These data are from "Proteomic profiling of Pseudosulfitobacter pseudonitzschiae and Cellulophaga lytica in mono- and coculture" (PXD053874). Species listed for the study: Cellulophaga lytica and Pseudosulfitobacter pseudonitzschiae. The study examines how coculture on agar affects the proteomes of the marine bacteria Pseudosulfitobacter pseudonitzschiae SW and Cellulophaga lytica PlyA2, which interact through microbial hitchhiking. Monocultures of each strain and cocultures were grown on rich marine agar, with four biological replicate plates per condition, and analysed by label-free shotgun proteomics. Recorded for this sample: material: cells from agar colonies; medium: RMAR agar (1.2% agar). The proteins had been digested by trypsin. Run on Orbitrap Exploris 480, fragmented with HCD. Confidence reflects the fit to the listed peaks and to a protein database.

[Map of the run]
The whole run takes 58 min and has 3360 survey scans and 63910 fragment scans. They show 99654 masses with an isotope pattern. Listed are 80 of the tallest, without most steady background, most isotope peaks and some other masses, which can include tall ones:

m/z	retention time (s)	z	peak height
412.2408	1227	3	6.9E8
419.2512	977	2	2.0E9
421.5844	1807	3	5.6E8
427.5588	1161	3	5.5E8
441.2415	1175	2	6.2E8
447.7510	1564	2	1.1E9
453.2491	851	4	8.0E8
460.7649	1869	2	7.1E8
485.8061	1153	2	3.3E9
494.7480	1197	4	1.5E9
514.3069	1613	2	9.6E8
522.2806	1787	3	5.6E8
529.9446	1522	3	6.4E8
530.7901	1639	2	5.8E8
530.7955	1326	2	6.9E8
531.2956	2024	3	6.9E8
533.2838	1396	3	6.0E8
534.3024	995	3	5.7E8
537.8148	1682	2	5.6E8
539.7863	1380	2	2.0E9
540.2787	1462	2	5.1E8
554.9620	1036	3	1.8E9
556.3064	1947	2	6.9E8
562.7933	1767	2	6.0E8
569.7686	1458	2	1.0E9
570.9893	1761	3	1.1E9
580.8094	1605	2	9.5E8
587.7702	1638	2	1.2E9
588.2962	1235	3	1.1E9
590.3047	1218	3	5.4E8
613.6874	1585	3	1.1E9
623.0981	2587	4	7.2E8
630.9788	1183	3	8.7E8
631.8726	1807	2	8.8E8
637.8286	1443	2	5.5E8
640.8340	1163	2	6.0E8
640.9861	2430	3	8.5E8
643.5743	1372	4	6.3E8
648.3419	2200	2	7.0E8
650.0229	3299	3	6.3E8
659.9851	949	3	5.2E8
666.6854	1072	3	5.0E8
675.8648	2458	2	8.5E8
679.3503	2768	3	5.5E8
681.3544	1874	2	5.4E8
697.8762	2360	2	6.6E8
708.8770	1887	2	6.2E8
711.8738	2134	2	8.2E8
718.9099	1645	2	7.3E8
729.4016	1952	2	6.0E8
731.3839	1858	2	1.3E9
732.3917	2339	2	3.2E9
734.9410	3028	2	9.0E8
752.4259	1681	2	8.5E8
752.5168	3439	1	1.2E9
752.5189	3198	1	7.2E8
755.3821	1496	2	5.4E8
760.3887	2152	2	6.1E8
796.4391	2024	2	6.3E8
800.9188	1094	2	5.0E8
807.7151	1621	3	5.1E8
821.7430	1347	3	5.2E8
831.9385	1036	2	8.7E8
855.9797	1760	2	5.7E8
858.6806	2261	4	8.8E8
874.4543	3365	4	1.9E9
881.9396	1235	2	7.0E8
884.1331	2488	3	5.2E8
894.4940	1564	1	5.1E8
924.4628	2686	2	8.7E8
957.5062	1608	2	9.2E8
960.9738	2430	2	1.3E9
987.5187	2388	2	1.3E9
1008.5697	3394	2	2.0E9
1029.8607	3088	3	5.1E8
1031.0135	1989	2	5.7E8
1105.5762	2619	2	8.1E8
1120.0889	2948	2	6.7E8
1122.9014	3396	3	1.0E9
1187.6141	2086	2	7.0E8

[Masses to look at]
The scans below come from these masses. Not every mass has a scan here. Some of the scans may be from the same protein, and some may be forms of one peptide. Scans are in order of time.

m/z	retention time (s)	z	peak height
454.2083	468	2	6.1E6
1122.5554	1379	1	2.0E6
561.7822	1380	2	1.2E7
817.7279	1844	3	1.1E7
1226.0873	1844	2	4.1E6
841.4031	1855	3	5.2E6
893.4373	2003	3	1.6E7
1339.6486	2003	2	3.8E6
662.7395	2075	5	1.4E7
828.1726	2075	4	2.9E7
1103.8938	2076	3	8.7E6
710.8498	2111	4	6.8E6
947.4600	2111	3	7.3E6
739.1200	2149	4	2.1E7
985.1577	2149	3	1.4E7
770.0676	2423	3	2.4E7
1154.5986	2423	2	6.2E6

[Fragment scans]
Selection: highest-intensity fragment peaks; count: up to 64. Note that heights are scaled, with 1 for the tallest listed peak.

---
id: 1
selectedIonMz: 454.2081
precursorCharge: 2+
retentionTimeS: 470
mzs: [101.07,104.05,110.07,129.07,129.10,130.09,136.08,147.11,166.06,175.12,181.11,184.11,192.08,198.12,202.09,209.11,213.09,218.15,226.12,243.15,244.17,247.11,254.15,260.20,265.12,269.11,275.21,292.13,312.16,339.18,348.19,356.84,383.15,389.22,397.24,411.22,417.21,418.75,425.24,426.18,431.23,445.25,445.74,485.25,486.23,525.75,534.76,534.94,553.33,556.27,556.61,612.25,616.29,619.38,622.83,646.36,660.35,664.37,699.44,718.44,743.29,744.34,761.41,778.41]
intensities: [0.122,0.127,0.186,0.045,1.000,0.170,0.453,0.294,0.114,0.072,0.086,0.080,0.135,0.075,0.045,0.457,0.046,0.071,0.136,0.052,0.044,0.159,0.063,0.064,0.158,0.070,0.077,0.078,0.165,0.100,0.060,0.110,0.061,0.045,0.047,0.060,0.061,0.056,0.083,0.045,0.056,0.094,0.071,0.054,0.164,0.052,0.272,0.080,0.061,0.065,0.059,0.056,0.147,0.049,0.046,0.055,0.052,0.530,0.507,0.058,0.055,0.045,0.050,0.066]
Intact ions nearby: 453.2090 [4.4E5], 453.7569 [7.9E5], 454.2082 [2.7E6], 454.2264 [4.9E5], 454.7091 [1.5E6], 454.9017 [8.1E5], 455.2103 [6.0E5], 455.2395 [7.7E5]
Ions assigned:
y1: 147.11
y3: 348.19
y4: 485.25
y5: 616.29
y6: 744.34
b2: 292.13
y1-18: 129.10
y1-17: 130.09
y2-18: 243.15
Q immonium: 101.07
M immonium: 104.05
H immonium: 110.07
Y immonium: 136.08
Leading candidate: YQMHSNK (confidence 0.90)
Protein: Elongation factor G (fusA, F0REZ0)

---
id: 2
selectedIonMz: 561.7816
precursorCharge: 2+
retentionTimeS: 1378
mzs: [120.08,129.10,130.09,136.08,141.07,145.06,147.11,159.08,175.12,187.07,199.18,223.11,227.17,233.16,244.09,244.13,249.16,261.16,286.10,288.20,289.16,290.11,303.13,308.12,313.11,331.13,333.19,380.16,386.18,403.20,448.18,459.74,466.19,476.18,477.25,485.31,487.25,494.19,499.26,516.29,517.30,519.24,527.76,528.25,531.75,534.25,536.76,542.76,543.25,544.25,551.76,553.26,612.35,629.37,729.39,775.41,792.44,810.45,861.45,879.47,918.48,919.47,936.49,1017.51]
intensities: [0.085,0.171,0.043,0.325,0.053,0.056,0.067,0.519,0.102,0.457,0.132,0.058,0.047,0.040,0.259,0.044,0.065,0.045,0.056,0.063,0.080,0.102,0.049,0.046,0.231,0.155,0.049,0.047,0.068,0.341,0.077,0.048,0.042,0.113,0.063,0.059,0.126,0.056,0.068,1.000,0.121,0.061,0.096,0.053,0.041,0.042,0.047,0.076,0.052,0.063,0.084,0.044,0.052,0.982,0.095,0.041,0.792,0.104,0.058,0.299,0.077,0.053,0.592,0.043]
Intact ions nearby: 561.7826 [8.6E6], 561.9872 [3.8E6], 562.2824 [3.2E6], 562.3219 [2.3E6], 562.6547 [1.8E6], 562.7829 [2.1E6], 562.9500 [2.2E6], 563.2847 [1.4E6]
Ions assigned:
y1: 175.12
y2: 289.16
y3: 403.20
y4: 516.29
y5: 629.37
y6: 792.44
y7: 879.47
y8: 936.49
b2: 187.07
b3: 244.09
b4: 331.13
b5: 494.19
y3-17: 386.18
y5-17: 612.35
y6-17: 775.41
y8-18: 918.48
y8-17: 919.47
y8-18^2: 459.74
b4-18: 313.11
b5-18: 476.18
a2: 159.08
a4: 303.13
internal GS: 145.06
internal IL-28: 199.18
internal IL: 227.17
internal GSY-18: 290.11
internal GSY: 308.12
Y immonium: 136.08
Leading candidate: DAGSYILNNR (confidence 0.99)
Protein: Elongation factor G (fusA, F0REZ0)

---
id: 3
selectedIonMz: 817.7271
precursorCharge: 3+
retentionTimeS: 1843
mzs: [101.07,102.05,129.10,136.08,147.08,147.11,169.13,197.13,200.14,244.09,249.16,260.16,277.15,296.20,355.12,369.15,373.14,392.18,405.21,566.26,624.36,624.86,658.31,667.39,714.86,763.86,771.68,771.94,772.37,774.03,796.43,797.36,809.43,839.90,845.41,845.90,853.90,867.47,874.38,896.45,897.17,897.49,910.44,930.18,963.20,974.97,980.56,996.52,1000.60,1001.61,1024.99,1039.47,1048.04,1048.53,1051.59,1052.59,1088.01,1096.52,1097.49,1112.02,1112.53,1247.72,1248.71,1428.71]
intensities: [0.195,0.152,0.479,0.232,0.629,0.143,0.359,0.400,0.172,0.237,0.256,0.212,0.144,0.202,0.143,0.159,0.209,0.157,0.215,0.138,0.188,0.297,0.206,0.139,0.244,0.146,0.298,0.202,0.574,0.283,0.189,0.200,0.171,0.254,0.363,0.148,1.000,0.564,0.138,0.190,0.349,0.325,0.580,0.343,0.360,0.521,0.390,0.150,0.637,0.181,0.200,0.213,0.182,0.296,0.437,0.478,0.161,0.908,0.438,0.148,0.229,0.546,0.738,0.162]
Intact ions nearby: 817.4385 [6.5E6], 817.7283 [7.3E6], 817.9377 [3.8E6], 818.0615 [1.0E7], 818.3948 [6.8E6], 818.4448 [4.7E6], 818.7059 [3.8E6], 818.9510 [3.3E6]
Ions assigned:
y2: 147.08
y3: 260.16
y20^2: 1088.01
b2: 277.15
b3: 405.21
b7: 874.38
b11^2: 658.31
b12: 1428.71
b12^2: 714.86
b13^2: 772.37
b14^2: 853.90
b15^2: 910.44
b16^2: 974.97
b19^2: 1096.52
b9-18: 1112.53
b13-17^2: 763.86
a2: 249.16
internal AGD: 244.09
internal EAGD: 373.14
internal IDY: 392.18
Q immonium: 101.07
E immonium: 102.05
Y immonium: 136.08
Leading candidate: IYQMHSNKQNAIDYIEAGDIGA (confidence 0.99)
Protein: Elongation factor G (fusA, F0REZ0)

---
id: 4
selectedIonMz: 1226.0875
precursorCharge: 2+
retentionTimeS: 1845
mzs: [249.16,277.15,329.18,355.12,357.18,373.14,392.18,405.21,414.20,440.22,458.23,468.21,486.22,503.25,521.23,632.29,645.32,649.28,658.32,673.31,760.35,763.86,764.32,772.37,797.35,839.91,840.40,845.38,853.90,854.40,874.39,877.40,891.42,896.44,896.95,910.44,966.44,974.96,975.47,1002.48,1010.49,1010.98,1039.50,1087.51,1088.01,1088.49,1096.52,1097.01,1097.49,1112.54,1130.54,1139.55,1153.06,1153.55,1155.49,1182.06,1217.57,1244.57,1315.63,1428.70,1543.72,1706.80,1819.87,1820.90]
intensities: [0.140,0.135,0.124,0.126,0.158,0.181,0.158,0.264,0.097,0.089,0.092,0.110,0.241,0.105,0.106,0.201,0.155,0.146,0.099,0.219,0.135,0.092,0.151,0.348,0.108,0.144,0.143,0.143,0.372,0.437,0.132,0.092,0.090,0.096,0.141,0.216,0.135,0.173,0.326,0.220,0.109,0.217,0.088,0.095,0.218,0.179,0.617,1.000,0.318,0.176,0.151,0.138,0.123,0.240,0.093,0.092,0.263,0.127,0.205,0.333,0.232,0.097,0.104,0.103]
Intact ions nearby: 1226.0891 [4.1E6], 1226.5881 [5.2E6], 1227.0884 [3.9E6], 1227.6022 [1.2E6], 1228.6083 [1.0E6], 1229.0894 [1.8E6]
Same neutral mass as scan 3, at another charge and at about the same time. Recurring here: that scan's b11^2, b12, b13^2, b14^2, b15^2, b16^2, b19^2 and y20^2.
Ions assigned:
y6: 503.25
y7: 632.29
y20^2: 1088.01
b2: 277.15
b3: 405.21
b5: 673.31
b6: 760.35
b7: 874.39
b8: 1002.48
b9: 1130.54
b10: 1244.57
b11: 1315.63
b11^2: 658.32
b12: 1428.70
b13: 1543.72
b13^2: 772.37
b14: 1706.80
b14^2: 853.90
b15: 1819.87
b15^2: 910.44
b16^2: 974.96
b17^2: 1010.49
b19^2: 1096.52
b20^2: 1153.06
y4-18: 357.18
y5-18: 414.20
b9-18: 1112.54
b13-17^2: 763.86
b14-17^2: 845.38
b16-17^2: 966.44
b19-18^2: 1087.51
a2: 249.16
a5: 645.32
p-17^2: 1217.57
internal EAGD: 373.14
internal IDY: 392.18
internal DYIE: 521.23
b14^2 iso1: 854.40
b16^2 iso1: 975.47
Leading candidate: IYQMHSNKQNAIDYIEAGDIGA (confidence 0.99)
Protein: Elongation factor G (fusA, F0REZ0)

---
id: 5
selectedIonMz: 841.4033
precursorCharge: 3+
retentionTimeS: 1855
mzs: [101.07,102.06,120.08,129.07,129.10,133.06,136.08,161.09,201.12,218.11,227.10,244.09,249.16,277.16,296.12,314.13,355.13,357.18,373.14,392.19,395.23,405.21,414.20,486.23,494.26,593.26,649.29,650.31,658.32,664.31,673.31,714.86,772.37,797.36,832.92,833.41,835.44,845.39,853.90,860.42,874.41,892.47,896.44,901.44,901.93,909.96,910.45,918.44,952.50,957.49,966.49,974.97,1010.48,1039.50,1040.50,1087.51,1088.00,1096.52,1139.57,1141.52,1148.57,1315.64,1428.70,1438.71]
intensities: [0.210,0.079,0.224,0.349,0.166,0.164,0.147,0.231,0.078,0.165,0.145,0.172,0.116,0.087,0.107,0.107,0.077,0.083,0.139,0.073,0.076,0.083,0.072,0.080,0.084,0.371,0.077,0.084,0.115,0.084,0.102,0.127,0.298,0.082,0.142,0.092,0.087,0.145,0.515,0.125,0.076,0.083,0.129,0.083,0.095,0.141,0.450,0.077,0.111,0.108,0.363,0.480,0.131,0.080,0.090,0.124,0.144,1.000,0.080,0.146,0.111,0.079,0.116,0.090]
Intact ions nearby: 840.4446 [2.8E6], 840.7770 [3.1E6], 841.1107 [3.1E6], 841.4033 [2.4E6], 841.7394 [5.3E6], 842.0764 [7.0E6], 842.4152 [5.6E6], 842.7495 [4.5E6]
Against scan 4, the neutral mass is about 71.03 Da heavier. Shared peaks include that scan's b11^2, b12, b13^2, b14^2, b15^2, b16^2, b17^2 and b19^2.
Ions assigned:
y2: 161.09
y3: 218.11
b2: 277.16
b3: 405.21
b5: 673.31
b11: 1315.64
b11^2: 658.32
b12: 1428.70
b12^2: 714.86
b13^2: 772.37
b14^2: 853.90
b15^2: 910.45
b16^2: 974.97
b17^2: 1010.48
b19^2: 1096.52
b14-17^2: 845.39
b15-18^2: 901.44
b15-17^2: 901.93
b19-18^2: 1087.51
b19-17^2: 1088.00
a2: 249.16
internal AG: 129.07
internal AGD: 244.09
internal AGDI: 357.18
internal EAGD: 373.14
internal IDY: 392.19
internal NAID: 414.20
Q immonium: 101.07
E immonium: 102.06
Y immonium: 136.08
Leading candidate: IYQMHSNKQNAIDYIEAGDIGAA (confidence 0.99)
Protein: Elongation factor G (fusA, F0REZ0)

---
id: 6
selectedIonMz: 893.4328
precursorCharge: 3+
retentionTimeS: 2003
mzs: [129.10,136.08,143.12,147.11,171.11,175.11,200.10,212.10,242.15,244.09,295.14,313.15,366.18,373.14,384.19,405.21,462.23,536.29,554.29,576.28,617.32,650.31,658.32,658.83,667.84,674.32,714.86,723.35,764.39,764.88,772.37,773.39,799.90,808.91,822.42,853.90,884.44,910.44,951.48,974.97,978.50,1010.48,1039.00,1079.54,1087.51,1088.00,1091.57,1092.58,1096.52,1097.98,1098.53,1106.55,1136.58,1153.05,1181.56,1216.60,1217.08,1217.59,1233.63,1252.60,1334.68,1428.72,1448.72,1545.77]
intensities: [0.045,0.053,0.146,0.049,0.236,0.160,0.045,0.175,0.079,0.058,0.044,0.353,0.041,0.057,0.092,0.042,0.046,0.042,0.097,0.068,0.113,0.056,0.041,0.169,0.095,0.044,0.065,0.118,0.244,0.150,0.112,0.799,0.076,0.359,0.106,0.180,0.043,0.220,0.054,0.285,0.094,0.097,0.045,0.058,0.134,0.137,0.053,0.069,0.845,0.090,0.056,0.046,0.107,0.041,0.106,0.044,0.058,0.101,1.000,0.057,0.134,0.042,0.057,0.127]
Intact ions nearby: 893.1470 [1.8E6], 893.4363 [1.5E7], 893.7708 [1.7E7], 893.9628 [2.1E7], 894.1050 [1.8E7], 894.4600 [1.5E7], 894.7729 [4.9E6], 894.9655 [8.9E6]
Compared with scan 5, the neutral mass is about 156.09 Da heavier. Recurring here: that scan's b12, b12^2, b13^2, b14^2, b15^2, b16^2, b17^2 and b19^2.
Ions assigned:
y2: 175.11
b3: 405.21
b11^2: 658.32
b12: 1428.72
b12^2: 714.86
b13^2: 772.37
b14^2: 853.90
b15^2: 910.44
b16^2: 974.97
b17^2: 1010.48
b18^2: 1039.00
b19^2: 1096.52
b20^2: 1153.05
b21^2: 1181.56
b22^2: 1217.08
b23^2: 1252.60
y19-17^2: 951.48
b19-18^2: 1087.51
b19-17^2: 1088.00
internal GAA: 200.10
internal IGA: 242.15
internal AGD: 244.09
internal EAGD: 373.14
Y immonium: 136.08
b22^2 iso1: 1217.59
Leading candidate: IYQMHSNKQNAIDYIEAGDIGAAVG (confidence 0.99)
Protein: Elongation factor G (fusA, F0REZ0)

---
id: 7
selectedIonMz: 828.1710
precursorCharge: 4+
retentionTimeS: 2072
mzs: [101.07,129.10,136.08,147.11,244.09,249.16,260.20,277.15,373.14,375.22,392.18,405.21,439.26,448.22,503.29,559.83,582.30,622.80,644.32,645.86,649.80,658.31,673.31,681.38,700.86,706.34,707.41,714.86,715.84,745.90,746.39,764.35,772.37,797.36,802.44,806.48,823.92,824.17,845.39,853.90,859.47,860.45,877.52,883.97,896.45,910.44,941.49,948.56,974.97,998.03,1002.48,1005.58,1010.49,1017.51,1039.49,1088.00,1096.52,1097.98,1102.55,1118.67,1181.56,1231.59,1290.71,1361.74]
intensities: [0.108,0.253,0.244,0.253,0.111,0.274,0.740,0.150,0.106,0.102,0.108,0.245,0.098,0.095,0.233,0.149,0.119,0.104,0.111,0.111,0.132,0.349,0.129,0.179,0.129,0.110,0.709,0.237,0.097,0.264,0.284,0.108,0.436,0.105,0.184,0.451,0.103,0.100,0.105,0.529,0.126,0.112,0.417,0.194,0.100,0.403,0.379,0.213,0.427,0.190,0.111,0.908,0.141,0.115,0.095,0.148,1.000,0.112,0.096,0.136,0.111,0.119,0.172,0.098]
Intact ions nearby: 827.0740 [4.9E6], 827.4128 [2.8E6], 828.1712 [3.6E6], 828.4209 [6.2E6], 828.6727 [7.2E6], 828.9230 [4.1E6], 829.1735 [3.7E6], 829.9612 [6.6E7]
Compared with scan 6, the neutral mass is about 631.38 Da heavier. Recurring here: scan 6's b12^2, b13^2, b14^2, b15^2, b16^2, b17^2, b19^2 and b21^2. Moved by the same mass: that scan's y2 to 806.48 (y7 here).
Ions assigned:
y1: 147.11
y2: 260.20
y3: 375.22
y6: 707.41
y7: 806.48
y8: 877.52
y8^2: 439.26
y9: 948.56
y10: 1005.58
y10^2: 503.29
y11: 1118.67
y11^2: 559.83
y13: 1290.71
y13^2: 645.86
y14: 1361.74
y14^2: 681.38
y15^2: 745.90
y16^2: 802.44
y17^2: 883.97
y18^2: 941.49
y19^2: 998.03
b2: 277.15
b3: 405.21
b5: 673.31
b8: 1002.48
b10^2: 622.80
b11^2: 658.31
b12^2: 714.86
b13^2: 772.37
b14^2: 853.90
b15^2: 910.44
b16^2: 974.97
b17^2: 1010.49
b19^2: 1096.52
b21^2: 1181.56
b28^3: 1017.51
y1-18: 129.10
b11-17^2: 649.80
b12-17^2: 706.34
b14-17^2: 845.39
b19-17^2: 1088.00
a2: 249.16
p-17^4: 823.92
internal AGD: 244.09
internal EAGD: 373.14
internal IDY: 392.18
internal GFKD: 448.22
Q immonium: 101.07
Y immonium: 136.08
y15^2 iso1: 746.39
p-17^4 iso1: 824.17
Leading candidate: IYQMHSNKQNAIDYIEAGDIGAAVGFKDIK (confidence 0.99)
Protein: Elongation factor G (fusA, F0REZ0)

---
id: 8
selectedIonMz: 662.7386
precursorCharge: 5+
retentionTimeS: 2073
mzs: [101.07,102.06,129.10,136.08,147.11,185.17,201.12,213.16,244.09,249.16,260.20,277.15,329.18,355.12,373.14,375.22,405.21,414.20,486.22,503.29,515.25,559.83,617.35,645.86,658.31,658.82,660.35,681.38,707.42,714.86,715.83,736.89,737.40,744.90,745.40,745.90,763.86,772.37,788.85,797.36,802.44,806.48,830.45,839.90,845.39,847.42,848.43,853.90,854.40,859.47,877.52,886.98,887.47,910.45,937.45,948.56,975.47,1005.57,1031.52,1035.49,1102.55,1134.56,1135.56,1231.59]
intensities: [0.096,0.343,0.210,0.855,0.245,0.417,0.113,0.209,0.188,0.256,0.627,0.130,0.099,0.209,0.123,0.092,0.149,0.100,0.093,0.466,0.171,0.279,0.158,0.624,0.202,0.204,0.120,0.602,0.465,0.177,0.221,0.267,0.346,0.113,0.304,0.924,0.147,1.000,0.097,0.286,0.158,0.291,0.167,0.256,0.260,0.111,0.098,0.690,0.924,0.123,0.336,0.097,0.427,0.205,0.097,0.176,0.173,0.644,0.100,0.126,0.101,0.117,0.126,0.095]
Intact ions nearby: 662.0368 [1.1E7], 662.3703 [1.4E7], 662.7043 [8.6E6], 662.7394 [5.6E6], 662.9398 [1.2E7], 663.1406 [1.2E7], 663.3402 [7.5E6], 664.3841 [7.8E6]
Same neutral mass as scan 7, in a different charge state and at about the same time. Shared peaks include scan 7's y9, y10, y10^2, y11^2, y13^2, y14^2, y15^2 and y16^2.
Ions assigned:
y1: 147.11
y2: 260.20
y3: 375.22
y7: 806.48
y8: 877.52
y9: 948.56
y10: 1005.57
y10^2: 503.29
y11^2: 559.83
y12^2: 617.35
y13^2: 645.86
y14^2: 681.38
y15^2: 745.90
y16^2: 802.44
b2: 277.15
b3: 405.21
b11^2: 658.31
b12^2: 714.86
b13^2: 772.37
b13^3: 515.25
b14^2: 853.90
b15^2: 910.45
y1-18: 129.10
y15-18^2: 736.89
b13-17^2: 763.86
b14-17^2: 845.39
a2: 249.16
internal AGD: 244.09
internal EAGD: 373.14
internal NAID: 414.20
Q immonium: 101.07
E immonium: 102.06
Y immonium: 136.08
b11^2 iso1: 658.82
y15-18^2 iso1: 737.40
b14^2 iso1: 854.40
Leading candidate: IYQMHSNKQNAIDYIEAGDIGAAVGFKDIK (confidence 0.99)
Protein: Elongation factor G (fusA, F0REZ0)

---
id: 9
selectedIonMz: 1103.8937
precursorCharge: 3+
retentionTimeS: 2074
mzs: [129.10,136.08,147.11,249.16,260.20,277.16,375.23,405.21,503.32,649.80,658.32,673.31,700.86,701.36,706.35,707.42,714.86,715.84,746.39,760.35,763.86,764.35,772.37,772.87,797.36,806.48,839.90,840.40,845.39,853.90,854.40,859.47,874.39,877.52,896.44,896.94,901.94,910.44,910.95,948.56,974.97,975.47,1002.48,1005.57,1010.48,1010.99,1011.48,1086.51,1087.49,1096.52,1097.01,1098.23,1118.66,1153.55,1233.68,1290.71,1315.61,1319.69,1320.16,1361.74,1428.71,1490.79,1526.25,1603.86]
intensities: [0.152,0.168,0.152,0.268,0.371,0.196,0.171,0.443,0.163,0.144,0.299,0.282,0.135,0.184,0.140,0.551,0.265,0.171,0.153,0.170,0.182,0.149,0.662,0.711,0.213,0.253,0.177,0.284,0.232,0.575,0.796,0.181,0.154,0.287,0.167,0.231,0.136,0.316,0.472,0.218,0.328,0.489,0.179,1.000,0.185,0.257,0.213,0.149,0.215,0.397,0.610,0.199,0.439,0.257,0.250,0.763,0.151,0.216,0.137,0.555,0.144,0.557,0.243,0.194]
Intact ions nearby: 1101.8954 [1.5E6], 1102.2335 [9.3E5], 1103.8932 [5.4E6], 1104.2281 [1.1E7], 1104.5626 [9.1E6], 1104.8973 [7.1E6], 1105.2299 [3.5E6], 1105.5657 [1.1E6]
Same neutral mass as scan 8, at another charge and at about the same time. The peaks in common include scan 8's b15^2, y1, y2, y3, y7, y8, y9 and y10.
Ions assigned:
y1: 147.11
y2: 260.20
y3: 375.23
y4: 503.32
y6: 707.42
y7: 806.48
y8: 877.52
y9: 948.56
y10: 1005.57
y11: 1118.66
y12: 1233.68
y13: 1290.71
y14: 1361.74
y15: 1490.79
y16: 1603.86
b2: 277.16
b3: 405.21
b5: 673.31
b6: 760.35
b7: 874.39
b8: 1002.48
b11: 1315.61
b11^2: 658.32
b12: 1428.71
b12^2: 714.86
b13^2: 772.37
b14^2: 853.90
b15^2: 910.44
b16^2: 974.97
b17^2: 1010.48
b19^2: 1096.52
y1-18: 129.10
b11-17^2: 649.80
b12-17^2: 706.35
b13-17^2: 763.86
b14-17^2: 845.39
b15-17^2: 901.94
a2: 249.16
p-17^3: 1098.23
Y immonium: 136.08
b13^2 iso1: 772.87
b14^2 iso1: 854.40
b15^2 iso1: 910.95
b16^2 iso1: 975.47
b17^2 iso1: 1010.99
Leading candidate: IYQMHSNKQNAIDYIEAGDIGAAVGFKDIK (confidence 0.99)
Protein: Elongation factor G (fusA, F0REZ0)

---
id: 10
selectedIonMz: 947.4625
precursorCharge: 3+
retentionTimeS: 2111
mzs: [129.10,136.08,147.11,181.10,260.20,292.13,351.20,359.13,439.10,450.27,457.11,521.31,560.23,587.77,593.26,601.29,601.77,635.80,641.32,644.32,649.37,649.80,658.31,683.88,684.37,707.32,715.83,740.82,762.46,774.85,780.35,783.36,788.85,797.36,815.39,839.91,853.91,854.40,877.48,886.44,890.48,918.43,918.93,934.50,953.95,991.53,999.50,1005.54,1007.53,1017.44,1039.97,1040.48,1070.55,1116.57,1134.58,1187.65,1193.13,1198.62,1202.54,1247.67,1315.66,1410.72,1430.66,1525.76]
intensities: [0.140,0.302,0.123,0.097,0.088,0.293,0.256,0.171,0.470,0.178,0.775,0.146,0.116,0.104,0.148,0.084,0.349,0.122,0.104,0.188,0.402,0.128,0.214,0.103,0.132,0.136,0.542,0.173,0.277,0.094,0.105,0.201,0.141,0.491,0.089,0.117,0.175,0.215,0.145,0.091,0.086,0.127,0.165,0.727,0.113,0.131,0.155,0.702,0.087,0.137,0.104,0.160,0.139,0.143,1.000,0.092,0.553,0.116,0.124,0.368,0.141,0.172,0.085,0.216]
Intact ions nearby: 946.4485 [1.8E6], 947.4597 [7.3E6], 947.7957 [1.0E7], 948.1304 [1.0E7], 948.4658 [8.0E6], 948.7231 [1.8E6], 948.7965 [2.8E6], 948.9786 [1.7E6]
Against scan 9, this peptide measures about 469.29 Da lighter. The peaks in common include that scan's y1. Shifted by that mass: scan 9's y11 to 649.37 (y7 here), y16 to 1134.58 (y12 here).
Ions assigned:
y1: 147.11
y3: 351.20
y4: 450.27
y5: 521.31
y7: 649.37
y8: 762.46
y9: 877.48
y10: 934.50
y11: 1005.54
y12: 1134.58
y13: 1247.67
y14: 1410.72
y15: 1525.76
b2: 292.13
b4: 560.23
b10: 1202.54
b10^2: 601.77
b11^2: 658.31
b12: 1430.66
b12^2: 715.83
b13^2: 797.36
b14^2: 853.91
b15^2: 918.43
b16^2: 953.95
b18^2: 1039.97
y1-18: 129.10
y12-18: 1116.57
b10-17^2: 593.26
b11-17^2: 649.80
b12-17^2: 707.32
b13-17^2: 788.85
Y immonium: 136.08
b14^2 iso1: 854.40
b15^2 iso1: 918.93
b18^2 iso1: 1040.48
Leading candidate: YQMHSNKQNAIDYIEAGDIGAAVGFK (confidence 0.99)
Protein: Elongation factor G (fusA, F0REZ0)

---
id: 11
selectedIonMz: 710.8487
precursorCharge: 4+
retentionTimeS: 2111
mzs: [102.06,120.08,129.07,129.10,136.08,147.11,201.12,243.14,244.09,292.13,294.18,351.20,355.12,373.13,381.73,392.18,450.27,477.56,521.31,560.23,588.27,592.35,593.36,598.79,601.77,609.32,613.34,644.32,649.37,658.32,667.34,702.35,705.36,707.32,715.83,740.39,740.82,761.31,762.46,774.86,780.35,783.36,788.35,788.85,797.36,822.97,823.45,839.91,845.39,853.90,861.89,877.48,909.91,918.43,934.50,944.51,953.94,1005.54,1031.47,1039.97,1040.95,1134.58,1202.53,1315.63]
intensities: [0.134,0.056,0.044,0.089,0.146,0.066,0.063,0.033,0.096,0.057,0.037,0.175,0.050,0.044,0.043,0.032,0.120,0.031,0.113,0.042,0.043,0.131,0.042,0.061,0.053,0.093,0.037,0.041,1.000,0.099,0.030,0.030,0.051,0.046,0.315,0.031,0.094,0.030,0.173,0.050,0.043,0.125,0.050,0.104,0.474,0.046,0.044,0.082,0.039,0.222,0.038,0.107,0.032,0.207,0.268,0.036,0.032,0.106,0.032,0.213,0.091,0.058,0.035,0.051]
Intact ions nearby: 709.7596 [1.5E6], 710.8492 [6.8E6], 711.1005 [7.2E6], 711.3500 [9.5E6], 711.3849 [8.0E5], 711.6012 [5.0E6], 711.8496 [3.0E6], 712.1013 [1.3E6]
The same neutral mass as scan 10, at another charge and at about the same time. Recurring here: that scan's y4, y5, y7, y8, y9, y10, y11 and y12.
Ions assigned:
y1: 147.11
y2: 294.18
y3: 351.20
y4: 450.27
y5: 521.31
y6: 592.35
y7: 649.37
y8: 762.46
y8^2: 381.73
y9: 877.48
y10: 934.50
y11: 1005.54
y12: 1134.58
b2: 292.13
b4: 560.23
b6: 761.31
b10: 1202.53
b10^2: 601.77
b11: 1315.63
b11^2: 658.32
b12^2: 715.83
b12^3: 477.56
b13^2: 797.36
b14^2: 853.90
b15^2: 918.43
b16^2: 953.94
b18^2: 1039.97
y1-18: 129.10
b12-17^2: 707.32
b13-18^2: 788.35
b13-17^2: 788.85
b14-17^2: 845.39
b15-17^2: 909.91
internal AG: 129.07
internal IE: 243.14
internal AGD: 244.09
internal EAGD: 373.13
internal IDY: 392.18
E immonium: 102.06
F immonium: 120.08
Y immonium: 136.08
Leading candidate: YQMHSNKQNAIDYIEAGDIGAAVGFK (confidence 0.99)
Protein: Elongation factor G (fusA, F0REZ0)

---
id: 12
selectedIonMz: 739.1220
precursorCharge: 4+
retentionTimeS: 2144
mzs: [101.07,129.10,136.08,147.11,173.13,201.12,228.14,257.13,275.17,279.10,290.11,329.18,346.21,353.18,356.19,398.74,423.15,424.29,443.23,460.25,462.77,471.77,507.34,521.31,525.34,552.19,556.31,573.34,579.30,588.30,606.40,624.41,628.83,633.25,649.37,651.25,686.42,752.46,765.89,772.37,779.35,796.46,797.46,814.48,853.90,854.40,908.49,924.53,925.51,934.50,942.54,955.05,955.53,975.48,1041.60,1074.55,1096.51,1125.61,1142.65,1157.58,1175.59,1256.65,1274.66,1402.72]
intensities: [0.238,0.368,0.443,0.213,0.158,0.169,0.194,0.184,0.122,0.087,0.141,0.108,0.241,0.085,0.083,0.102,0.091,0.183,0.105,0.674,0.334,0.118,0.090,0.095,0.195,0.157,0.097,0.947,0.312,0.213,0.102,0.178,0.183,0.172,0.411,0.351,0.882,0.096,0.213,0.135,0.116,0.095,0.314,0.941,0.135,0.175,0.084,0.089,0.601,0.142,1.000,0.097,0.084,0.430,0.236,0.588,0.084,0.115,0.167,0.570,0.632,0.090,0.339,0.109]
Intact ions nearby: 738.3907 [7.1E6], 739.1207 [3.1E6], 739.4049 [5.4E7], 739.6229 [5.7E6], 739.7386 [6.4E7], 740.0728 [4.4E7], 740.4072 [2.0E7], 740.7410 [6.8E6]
Compared with scan 11, this peptide measures about 113.09 Da heavier. The peaks in common include that scan's y1, y5, y7 and y10. Shifted by that mass, divided by the ion's charge: that scan's b12^2 to 772.37 (b13^2 here), b13^2 to 853.90 (b14^2 here), b18^2 to 1096.51 (b19^2 here).
Ions assigned:
y1: 147.11
y5: 521.31
y7: 649.37
y10: 934.50
b13^2: 772.37
b14^2: 853.90
b19^2: 1096.51
y1-18: 129.10
Q immonium: 101.07
Y immonium: 136.08
b14^2 iso1: 854.40
Leading candidate: IYQMHSNKQNAIDYIEAGDIGAAVGFK (confidence 0.90)
Protein: Elongation factor G (fusA, F0REZ0)
Likely also present: GSYDEVKPVVTVQQILNAQK [z=3] - y2 275.17, y3 346.21, b4 423.15, y4 460.25, b5 552.19, y5 573.34, y6 686.42, b7 779.35, y7 814.48, y8 942.54, b9 975.48, y9 1041.60, b10 1074.55, y10 1142.65, b11 1175.59, b12 1274.66, b13 1402.72

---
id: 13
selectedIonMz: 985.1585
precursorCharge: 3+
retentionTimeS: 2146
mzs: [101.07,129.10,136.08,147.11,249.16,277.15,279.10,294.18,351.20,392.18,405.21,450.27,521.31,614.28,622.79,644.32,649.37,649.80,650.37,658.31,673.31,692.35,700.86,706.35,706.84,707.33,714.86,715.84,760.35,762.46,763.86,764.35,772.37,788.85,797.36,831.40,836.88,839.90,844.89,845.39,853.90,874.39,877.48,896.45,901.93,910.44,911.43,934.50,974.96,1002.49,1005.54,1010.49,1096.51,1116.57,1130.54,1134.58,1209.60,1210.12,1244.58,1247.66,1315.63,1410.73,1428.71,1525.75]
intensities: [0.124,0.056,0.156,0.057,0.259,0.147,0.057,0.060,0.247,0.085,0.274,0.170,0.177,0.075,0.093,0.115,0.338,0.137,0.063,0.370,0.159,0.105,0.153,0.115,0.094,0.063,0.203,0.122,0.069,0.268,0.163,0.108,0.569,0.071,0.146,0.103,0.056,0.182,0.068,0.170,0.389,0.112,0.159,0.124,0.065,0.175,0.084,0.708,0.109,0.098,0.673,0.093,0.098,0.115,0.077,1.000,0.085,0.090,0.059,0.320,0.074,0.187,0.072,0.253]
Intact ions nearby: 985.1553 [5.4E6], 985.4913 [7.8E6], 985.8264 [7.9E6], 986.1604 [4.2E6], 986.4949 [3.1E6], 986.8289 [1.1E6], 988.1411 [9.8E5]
The same neutral mass as scan 12, at another charge and at about the same time. Shared peaks include scan 12's b13^2, b14^2, b19^2, y1, y5, y7 and y10.
Ions assigned:
y1: 147.11
y2: 294.18
y3: 351.20
y4: 450.27
y5: 521.31
y7: 649.37
y8: 762.46
y9: 877.48
y10: 934.50
y11: 1005.54
y12: 1134.58
y13: 1247.66
y14: 1410.73
y15: 1525.75
y23^2: 1209.60
b2: 277.15
b3: 405.21
b5: 673.31
b6: 760.35
b7: 874.39
b8: 1002.49
b9: 1130.54
b10: 1244.58
b10^2: 622.79
b11: 1315.63
b11^2: 658.31
b12: 1428.71
b12^2: 714.86
b13^2: 772.37
b14^2: 853.90
b15^2: 910.44
b16^2: 974.96
b17^2: 1010.49
b19^2: 1096.51
y1-18: 129.10
y12-18: 1116.57
b10-17^2: 614.28
b11-17^2: 649.80
b12-17^2: 706.35
b13-17^2: 763.86
b14-18^2: 844.89
b14-17^2: 845.39
b15-17^2: 901.93
a2: 249.16
internal DY: 279.10
internal IDY: 392.18
Q immonium: 101.07
Y immonium: 136.08
Leading candidate: IYQMHSNKQNAIDYIEAGDIGAAVGFK (confidence 0.99)
Protein: Elongation factor G (fusA, F0REZ0)

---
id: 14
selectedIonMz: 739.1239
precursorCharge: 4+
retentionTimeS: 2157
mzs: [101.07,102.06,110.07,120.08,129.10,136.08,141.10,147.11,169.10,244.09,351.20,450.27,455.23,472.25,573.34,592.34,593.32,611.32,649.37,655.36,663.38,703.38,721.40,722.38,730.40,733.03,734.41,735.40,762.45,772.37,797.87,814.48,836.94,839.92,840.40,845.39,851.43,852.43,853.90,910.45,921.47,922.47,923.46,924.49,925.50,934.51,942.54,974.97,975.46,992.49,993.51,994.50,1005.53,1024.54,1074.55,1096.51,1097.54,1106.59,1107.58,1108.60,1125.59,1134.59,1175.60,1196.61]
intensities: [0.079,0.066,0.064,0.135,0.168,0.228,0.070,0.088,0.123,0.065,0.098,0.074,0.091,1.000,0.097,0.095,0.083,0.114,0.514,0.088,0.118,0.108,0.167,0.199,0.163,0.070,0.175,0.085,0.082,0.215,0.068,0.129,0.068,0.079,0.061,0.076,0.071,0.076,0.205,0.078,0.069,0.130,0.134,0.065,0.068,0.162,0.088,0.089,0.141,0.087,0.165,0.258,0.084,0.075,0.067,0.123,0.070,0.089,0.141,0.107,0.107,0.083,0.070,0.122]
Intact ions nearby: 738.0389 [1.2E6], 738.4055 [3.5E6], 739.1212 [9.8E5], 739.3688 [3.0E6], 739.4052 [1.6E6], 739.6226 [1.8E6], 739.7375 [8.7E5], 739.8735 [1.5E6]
The same precursor as scan 12 and at about the same time. Shared peaks include scan 12's b13^2, b14^2, b19^2, y1, y7 and y10.
Ions assigned:
y1: 147.11
y3: 351.20
y4: 450.27
y6: 592.34
y7: 649.37
y8: 762.45
y10: 934.51
y11: 1005.53
y12: 1134.59
y21^2: 1097.54
b13^2: 772.37
b14^2: 853.90
b15^2: 910.45
b16^2: 974.97
b19^2: 1096.51
y1-18: 129.10
b14-17^2: 845.39
internal AGD: 244.09
Q immonium: 101.07
E immonium: 102.06
H immonium: 110.07
F immonium: 120.08
Y immonium: 136.08
Leading candidate: IYQMHSNKQNAIDYIEAGDIGAAVGFK (confidence 0.90)
Protein: Elongation factor G (fusA, F0REZ0)
Likely also present: GSYDEVKPVVTVQQILNAQK [z=3] - y5 573.34, y7 814.48, y8 942.54, b10 1074.55, b11 1175.60

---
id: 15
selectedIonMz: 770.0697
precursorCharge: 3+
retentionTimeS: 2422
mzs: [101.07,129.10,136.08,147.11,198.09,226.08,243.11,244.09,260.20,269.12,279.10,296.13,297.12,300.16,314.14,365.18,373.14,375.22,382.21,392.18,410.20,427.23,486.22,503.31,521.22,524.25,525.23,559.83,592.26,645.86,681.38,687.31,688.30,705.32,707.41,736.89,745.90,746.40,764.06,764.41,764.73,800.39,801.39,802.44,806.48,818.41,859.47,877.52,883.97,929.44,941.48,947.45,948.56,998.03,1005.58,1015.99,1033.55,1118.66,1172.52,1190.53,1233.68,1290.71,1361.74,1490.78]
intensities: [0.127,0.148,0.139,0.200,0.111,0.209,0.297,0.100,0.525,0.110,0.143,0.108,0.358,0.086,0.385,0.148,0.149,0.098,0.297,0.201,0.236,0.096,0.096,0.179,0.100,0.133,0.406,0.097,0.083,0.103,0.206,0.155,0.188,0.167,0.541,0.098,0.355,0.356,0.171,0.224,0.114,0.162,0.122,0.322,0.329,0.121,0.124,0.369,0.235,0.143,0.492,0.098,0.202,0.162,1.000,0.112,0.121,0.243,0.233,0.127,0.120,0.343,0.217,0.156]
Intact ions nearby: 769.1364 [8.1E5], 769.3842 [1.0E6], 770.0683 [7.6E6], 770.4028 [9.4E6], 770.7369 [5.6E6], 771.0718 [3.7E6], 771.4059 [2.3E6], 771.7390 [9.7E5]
Against scan 7, the neutral mass is about 1001.47 Da lighter. Recurring here: that scan's y13^2, y14, y14^2, y15^2, y16^2, y17^2, y18^2 and y19^2.
Ions assigned:
y1: 147.11
y2: 260.20
y3: 375.22
y6: 707.41
y7: 806.48
y10: 1005.58
y11: 1118.66
y11^2: 559.83
y12: 1233.68
y13: 1290.71
y13^2: 645.86
y14: 1361.74
y14^2: 681.38
y15: 1490.78
y15^2: 745.90
y16^2: 802.44
y17^2: 883.97
y18^2: 941.48
y19^2: 998.03
y20^2: 1033.55
b2: 243.11
b3: 314.14
b4: 427.23
b6: 705.32
b7: 818.41
b8: 947.45
b11: 1190.53
y1-18: 129.10
y15-18^2: 736.89
b2-17: 226.08
b3-18: 296.13
b3-17: 297.12
b4-17: 410.20
b5-18: 524.25
b5-17: 525.23
b6-18: 687.31
b6-17: 688.30
b7-18: 800.39
b8-18: 929.44
b11-18: 1172.52
b20-18^2: 1015.99
a1: 101.07
p-18^3: 764.06
internal AGD: 244.09
internal DY: 279.10
internal AID: 300.16
internal EAGD: 373.14
internal IDY: 392.18
internal DYIE: 521.22
Y immonium: 136.08
y15^2 iso1: 746.40
Leading candidate: QNAIDYIEAGDIGAAVGFKDIK (confidence 0.99)
Protein: Elongation factor G (fusA, F0REZ0)

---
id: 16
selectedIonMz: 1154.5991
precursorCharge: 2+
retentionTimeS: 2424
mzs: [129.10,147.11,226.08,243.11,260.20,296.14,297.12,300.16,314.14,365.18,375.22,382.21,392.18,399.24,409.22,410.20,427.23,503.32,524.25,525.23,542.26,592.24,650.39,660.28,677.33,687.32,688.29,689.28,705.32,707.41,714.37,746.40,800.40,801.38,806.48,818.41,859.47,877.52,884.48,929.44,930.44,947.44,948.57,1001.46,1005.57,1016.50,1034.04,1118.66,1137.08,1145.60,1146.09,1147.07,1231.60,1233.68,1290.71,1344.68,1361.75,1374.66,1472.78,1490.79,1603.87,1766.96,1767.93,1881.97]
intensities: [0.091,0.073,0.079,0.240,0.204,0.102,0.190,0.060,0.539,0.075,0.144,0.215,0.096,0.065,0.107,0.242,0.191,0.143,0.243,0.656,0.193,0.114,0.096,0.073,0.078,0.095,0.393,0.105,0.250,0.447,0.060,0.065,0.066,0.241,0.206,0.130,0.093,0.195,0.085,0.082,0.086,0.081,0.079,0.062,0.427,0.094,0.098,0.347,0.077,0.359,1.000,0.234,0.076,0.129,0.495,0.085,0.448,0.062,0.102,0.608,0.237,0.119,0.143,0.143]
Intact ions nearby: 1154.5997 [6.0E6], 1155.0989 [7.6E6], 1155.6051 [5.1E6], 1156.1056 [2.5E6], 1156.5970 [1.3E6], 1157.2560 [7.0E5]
Same neutral mass as scan 15, at another charge and at about the same time. Recurring here: that scan's y6, y7, y10, y11, y12, y13, y14 and y15.
Ions assigned:
y1: 147.11
y2: 260.20
y3: 375.22
y4: 503.32
y5: 650.39
y6: 707.41
y7: 806.48
y10: 1005.57
y11: 1118.66
y12: 1233.68
y13: 1290.71
y14: 1361.75
y15: 1490.79
y16: 1603.87
y18: 1881.97
b2: 243.11
b3: 314.14
b4: 427.23
b5: 542.26
b6: 705.32
b7: 818.41
b8: 947.44
y1-18: 129.10
y15-18: 1472.78
b2-17: 226.08
b3-18: 296.14
b3-17: 297.12
b4-18: 409.22
b4-17: 410.20
b5-18: 524.25
b5-17: 525.23
b6-18: 687.32
b6-17: 688.29
b7-18: 800.40
b7-17: 801.38
b8-18: 929.44
b9-17: 1001.46
a4: 399.24
a6: 677.33
p-18^2: 1145.60
p-17^2: 1146.09
internal AID: 300.16
internal IDY: 392.18
Leading candidate: QNAIDYIEAGDIGAAVGFKDIK (confidence 0.99)
Protein: Elongation factor G (fusA, F0REZ0)

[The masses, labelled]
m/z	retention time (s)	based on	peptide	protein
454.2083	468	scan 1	YQMHSNK	fusA
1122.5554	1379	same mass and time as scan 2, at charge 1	DAGSYILNNR	fusA
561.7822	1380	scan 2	DAGSYILNNR	fusA
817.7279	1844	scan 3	IYQMHSNKQNAIDYIEAGDIGA	fusA
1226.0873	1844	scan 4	IYQMHSNKQNAIDYIEAGDIGA	fusA
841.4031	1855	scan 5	IYQMHSNKQNAIDYIEAGDIGAA	fusA
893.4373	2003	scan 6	IYQMHSNKQNAIDYIEAGDIGAAVG	fusA
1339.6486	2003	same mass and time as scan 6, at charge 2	IYQMHSNKQNAIDYIEAGDIGAAVG	fusA
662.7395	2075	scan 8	IYQMHSNKQNAIDYIEAGDIGAAVGFKDIK	fusA
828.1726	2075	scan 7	IYQMHSNKQNAIDYIEAGDIGAAVGFKDIK	fusA
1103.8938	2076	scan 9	IYQMHSNKQNAIDYIEAGDIGAAVGFKDIK	fusA
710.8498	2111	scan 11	YQMHSNKQNAIDYIEAGDIGAAVGFK	fusA
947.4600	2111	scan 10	YQMHSNKQNAIDYIEAGDIGAAVGFK	fusA
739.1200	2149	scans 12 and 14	IYQMHSNKQNAIDYIEAGDIGAAVGFK	fusA
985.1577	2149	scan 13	IYQMHSNKQNAIDYIEAGDIGAAVGFK	fusA
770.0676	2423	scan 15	QNAIDYIEAGDIGAAVGFKDIK	fusA
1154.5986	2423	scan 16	QNAIDYIEAGDIGAAVGFKDIK	fusA

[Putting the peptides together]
- Scans 1, 2, 3, 4, 5, 6, 7, 8, 9, 10, 11, 12, 13, 14, 15 and 16: 9 peptides of Elongation factor G (fusA, F0REZ0). These scans cover residues 348-357 and 367-396 of its 710 residues.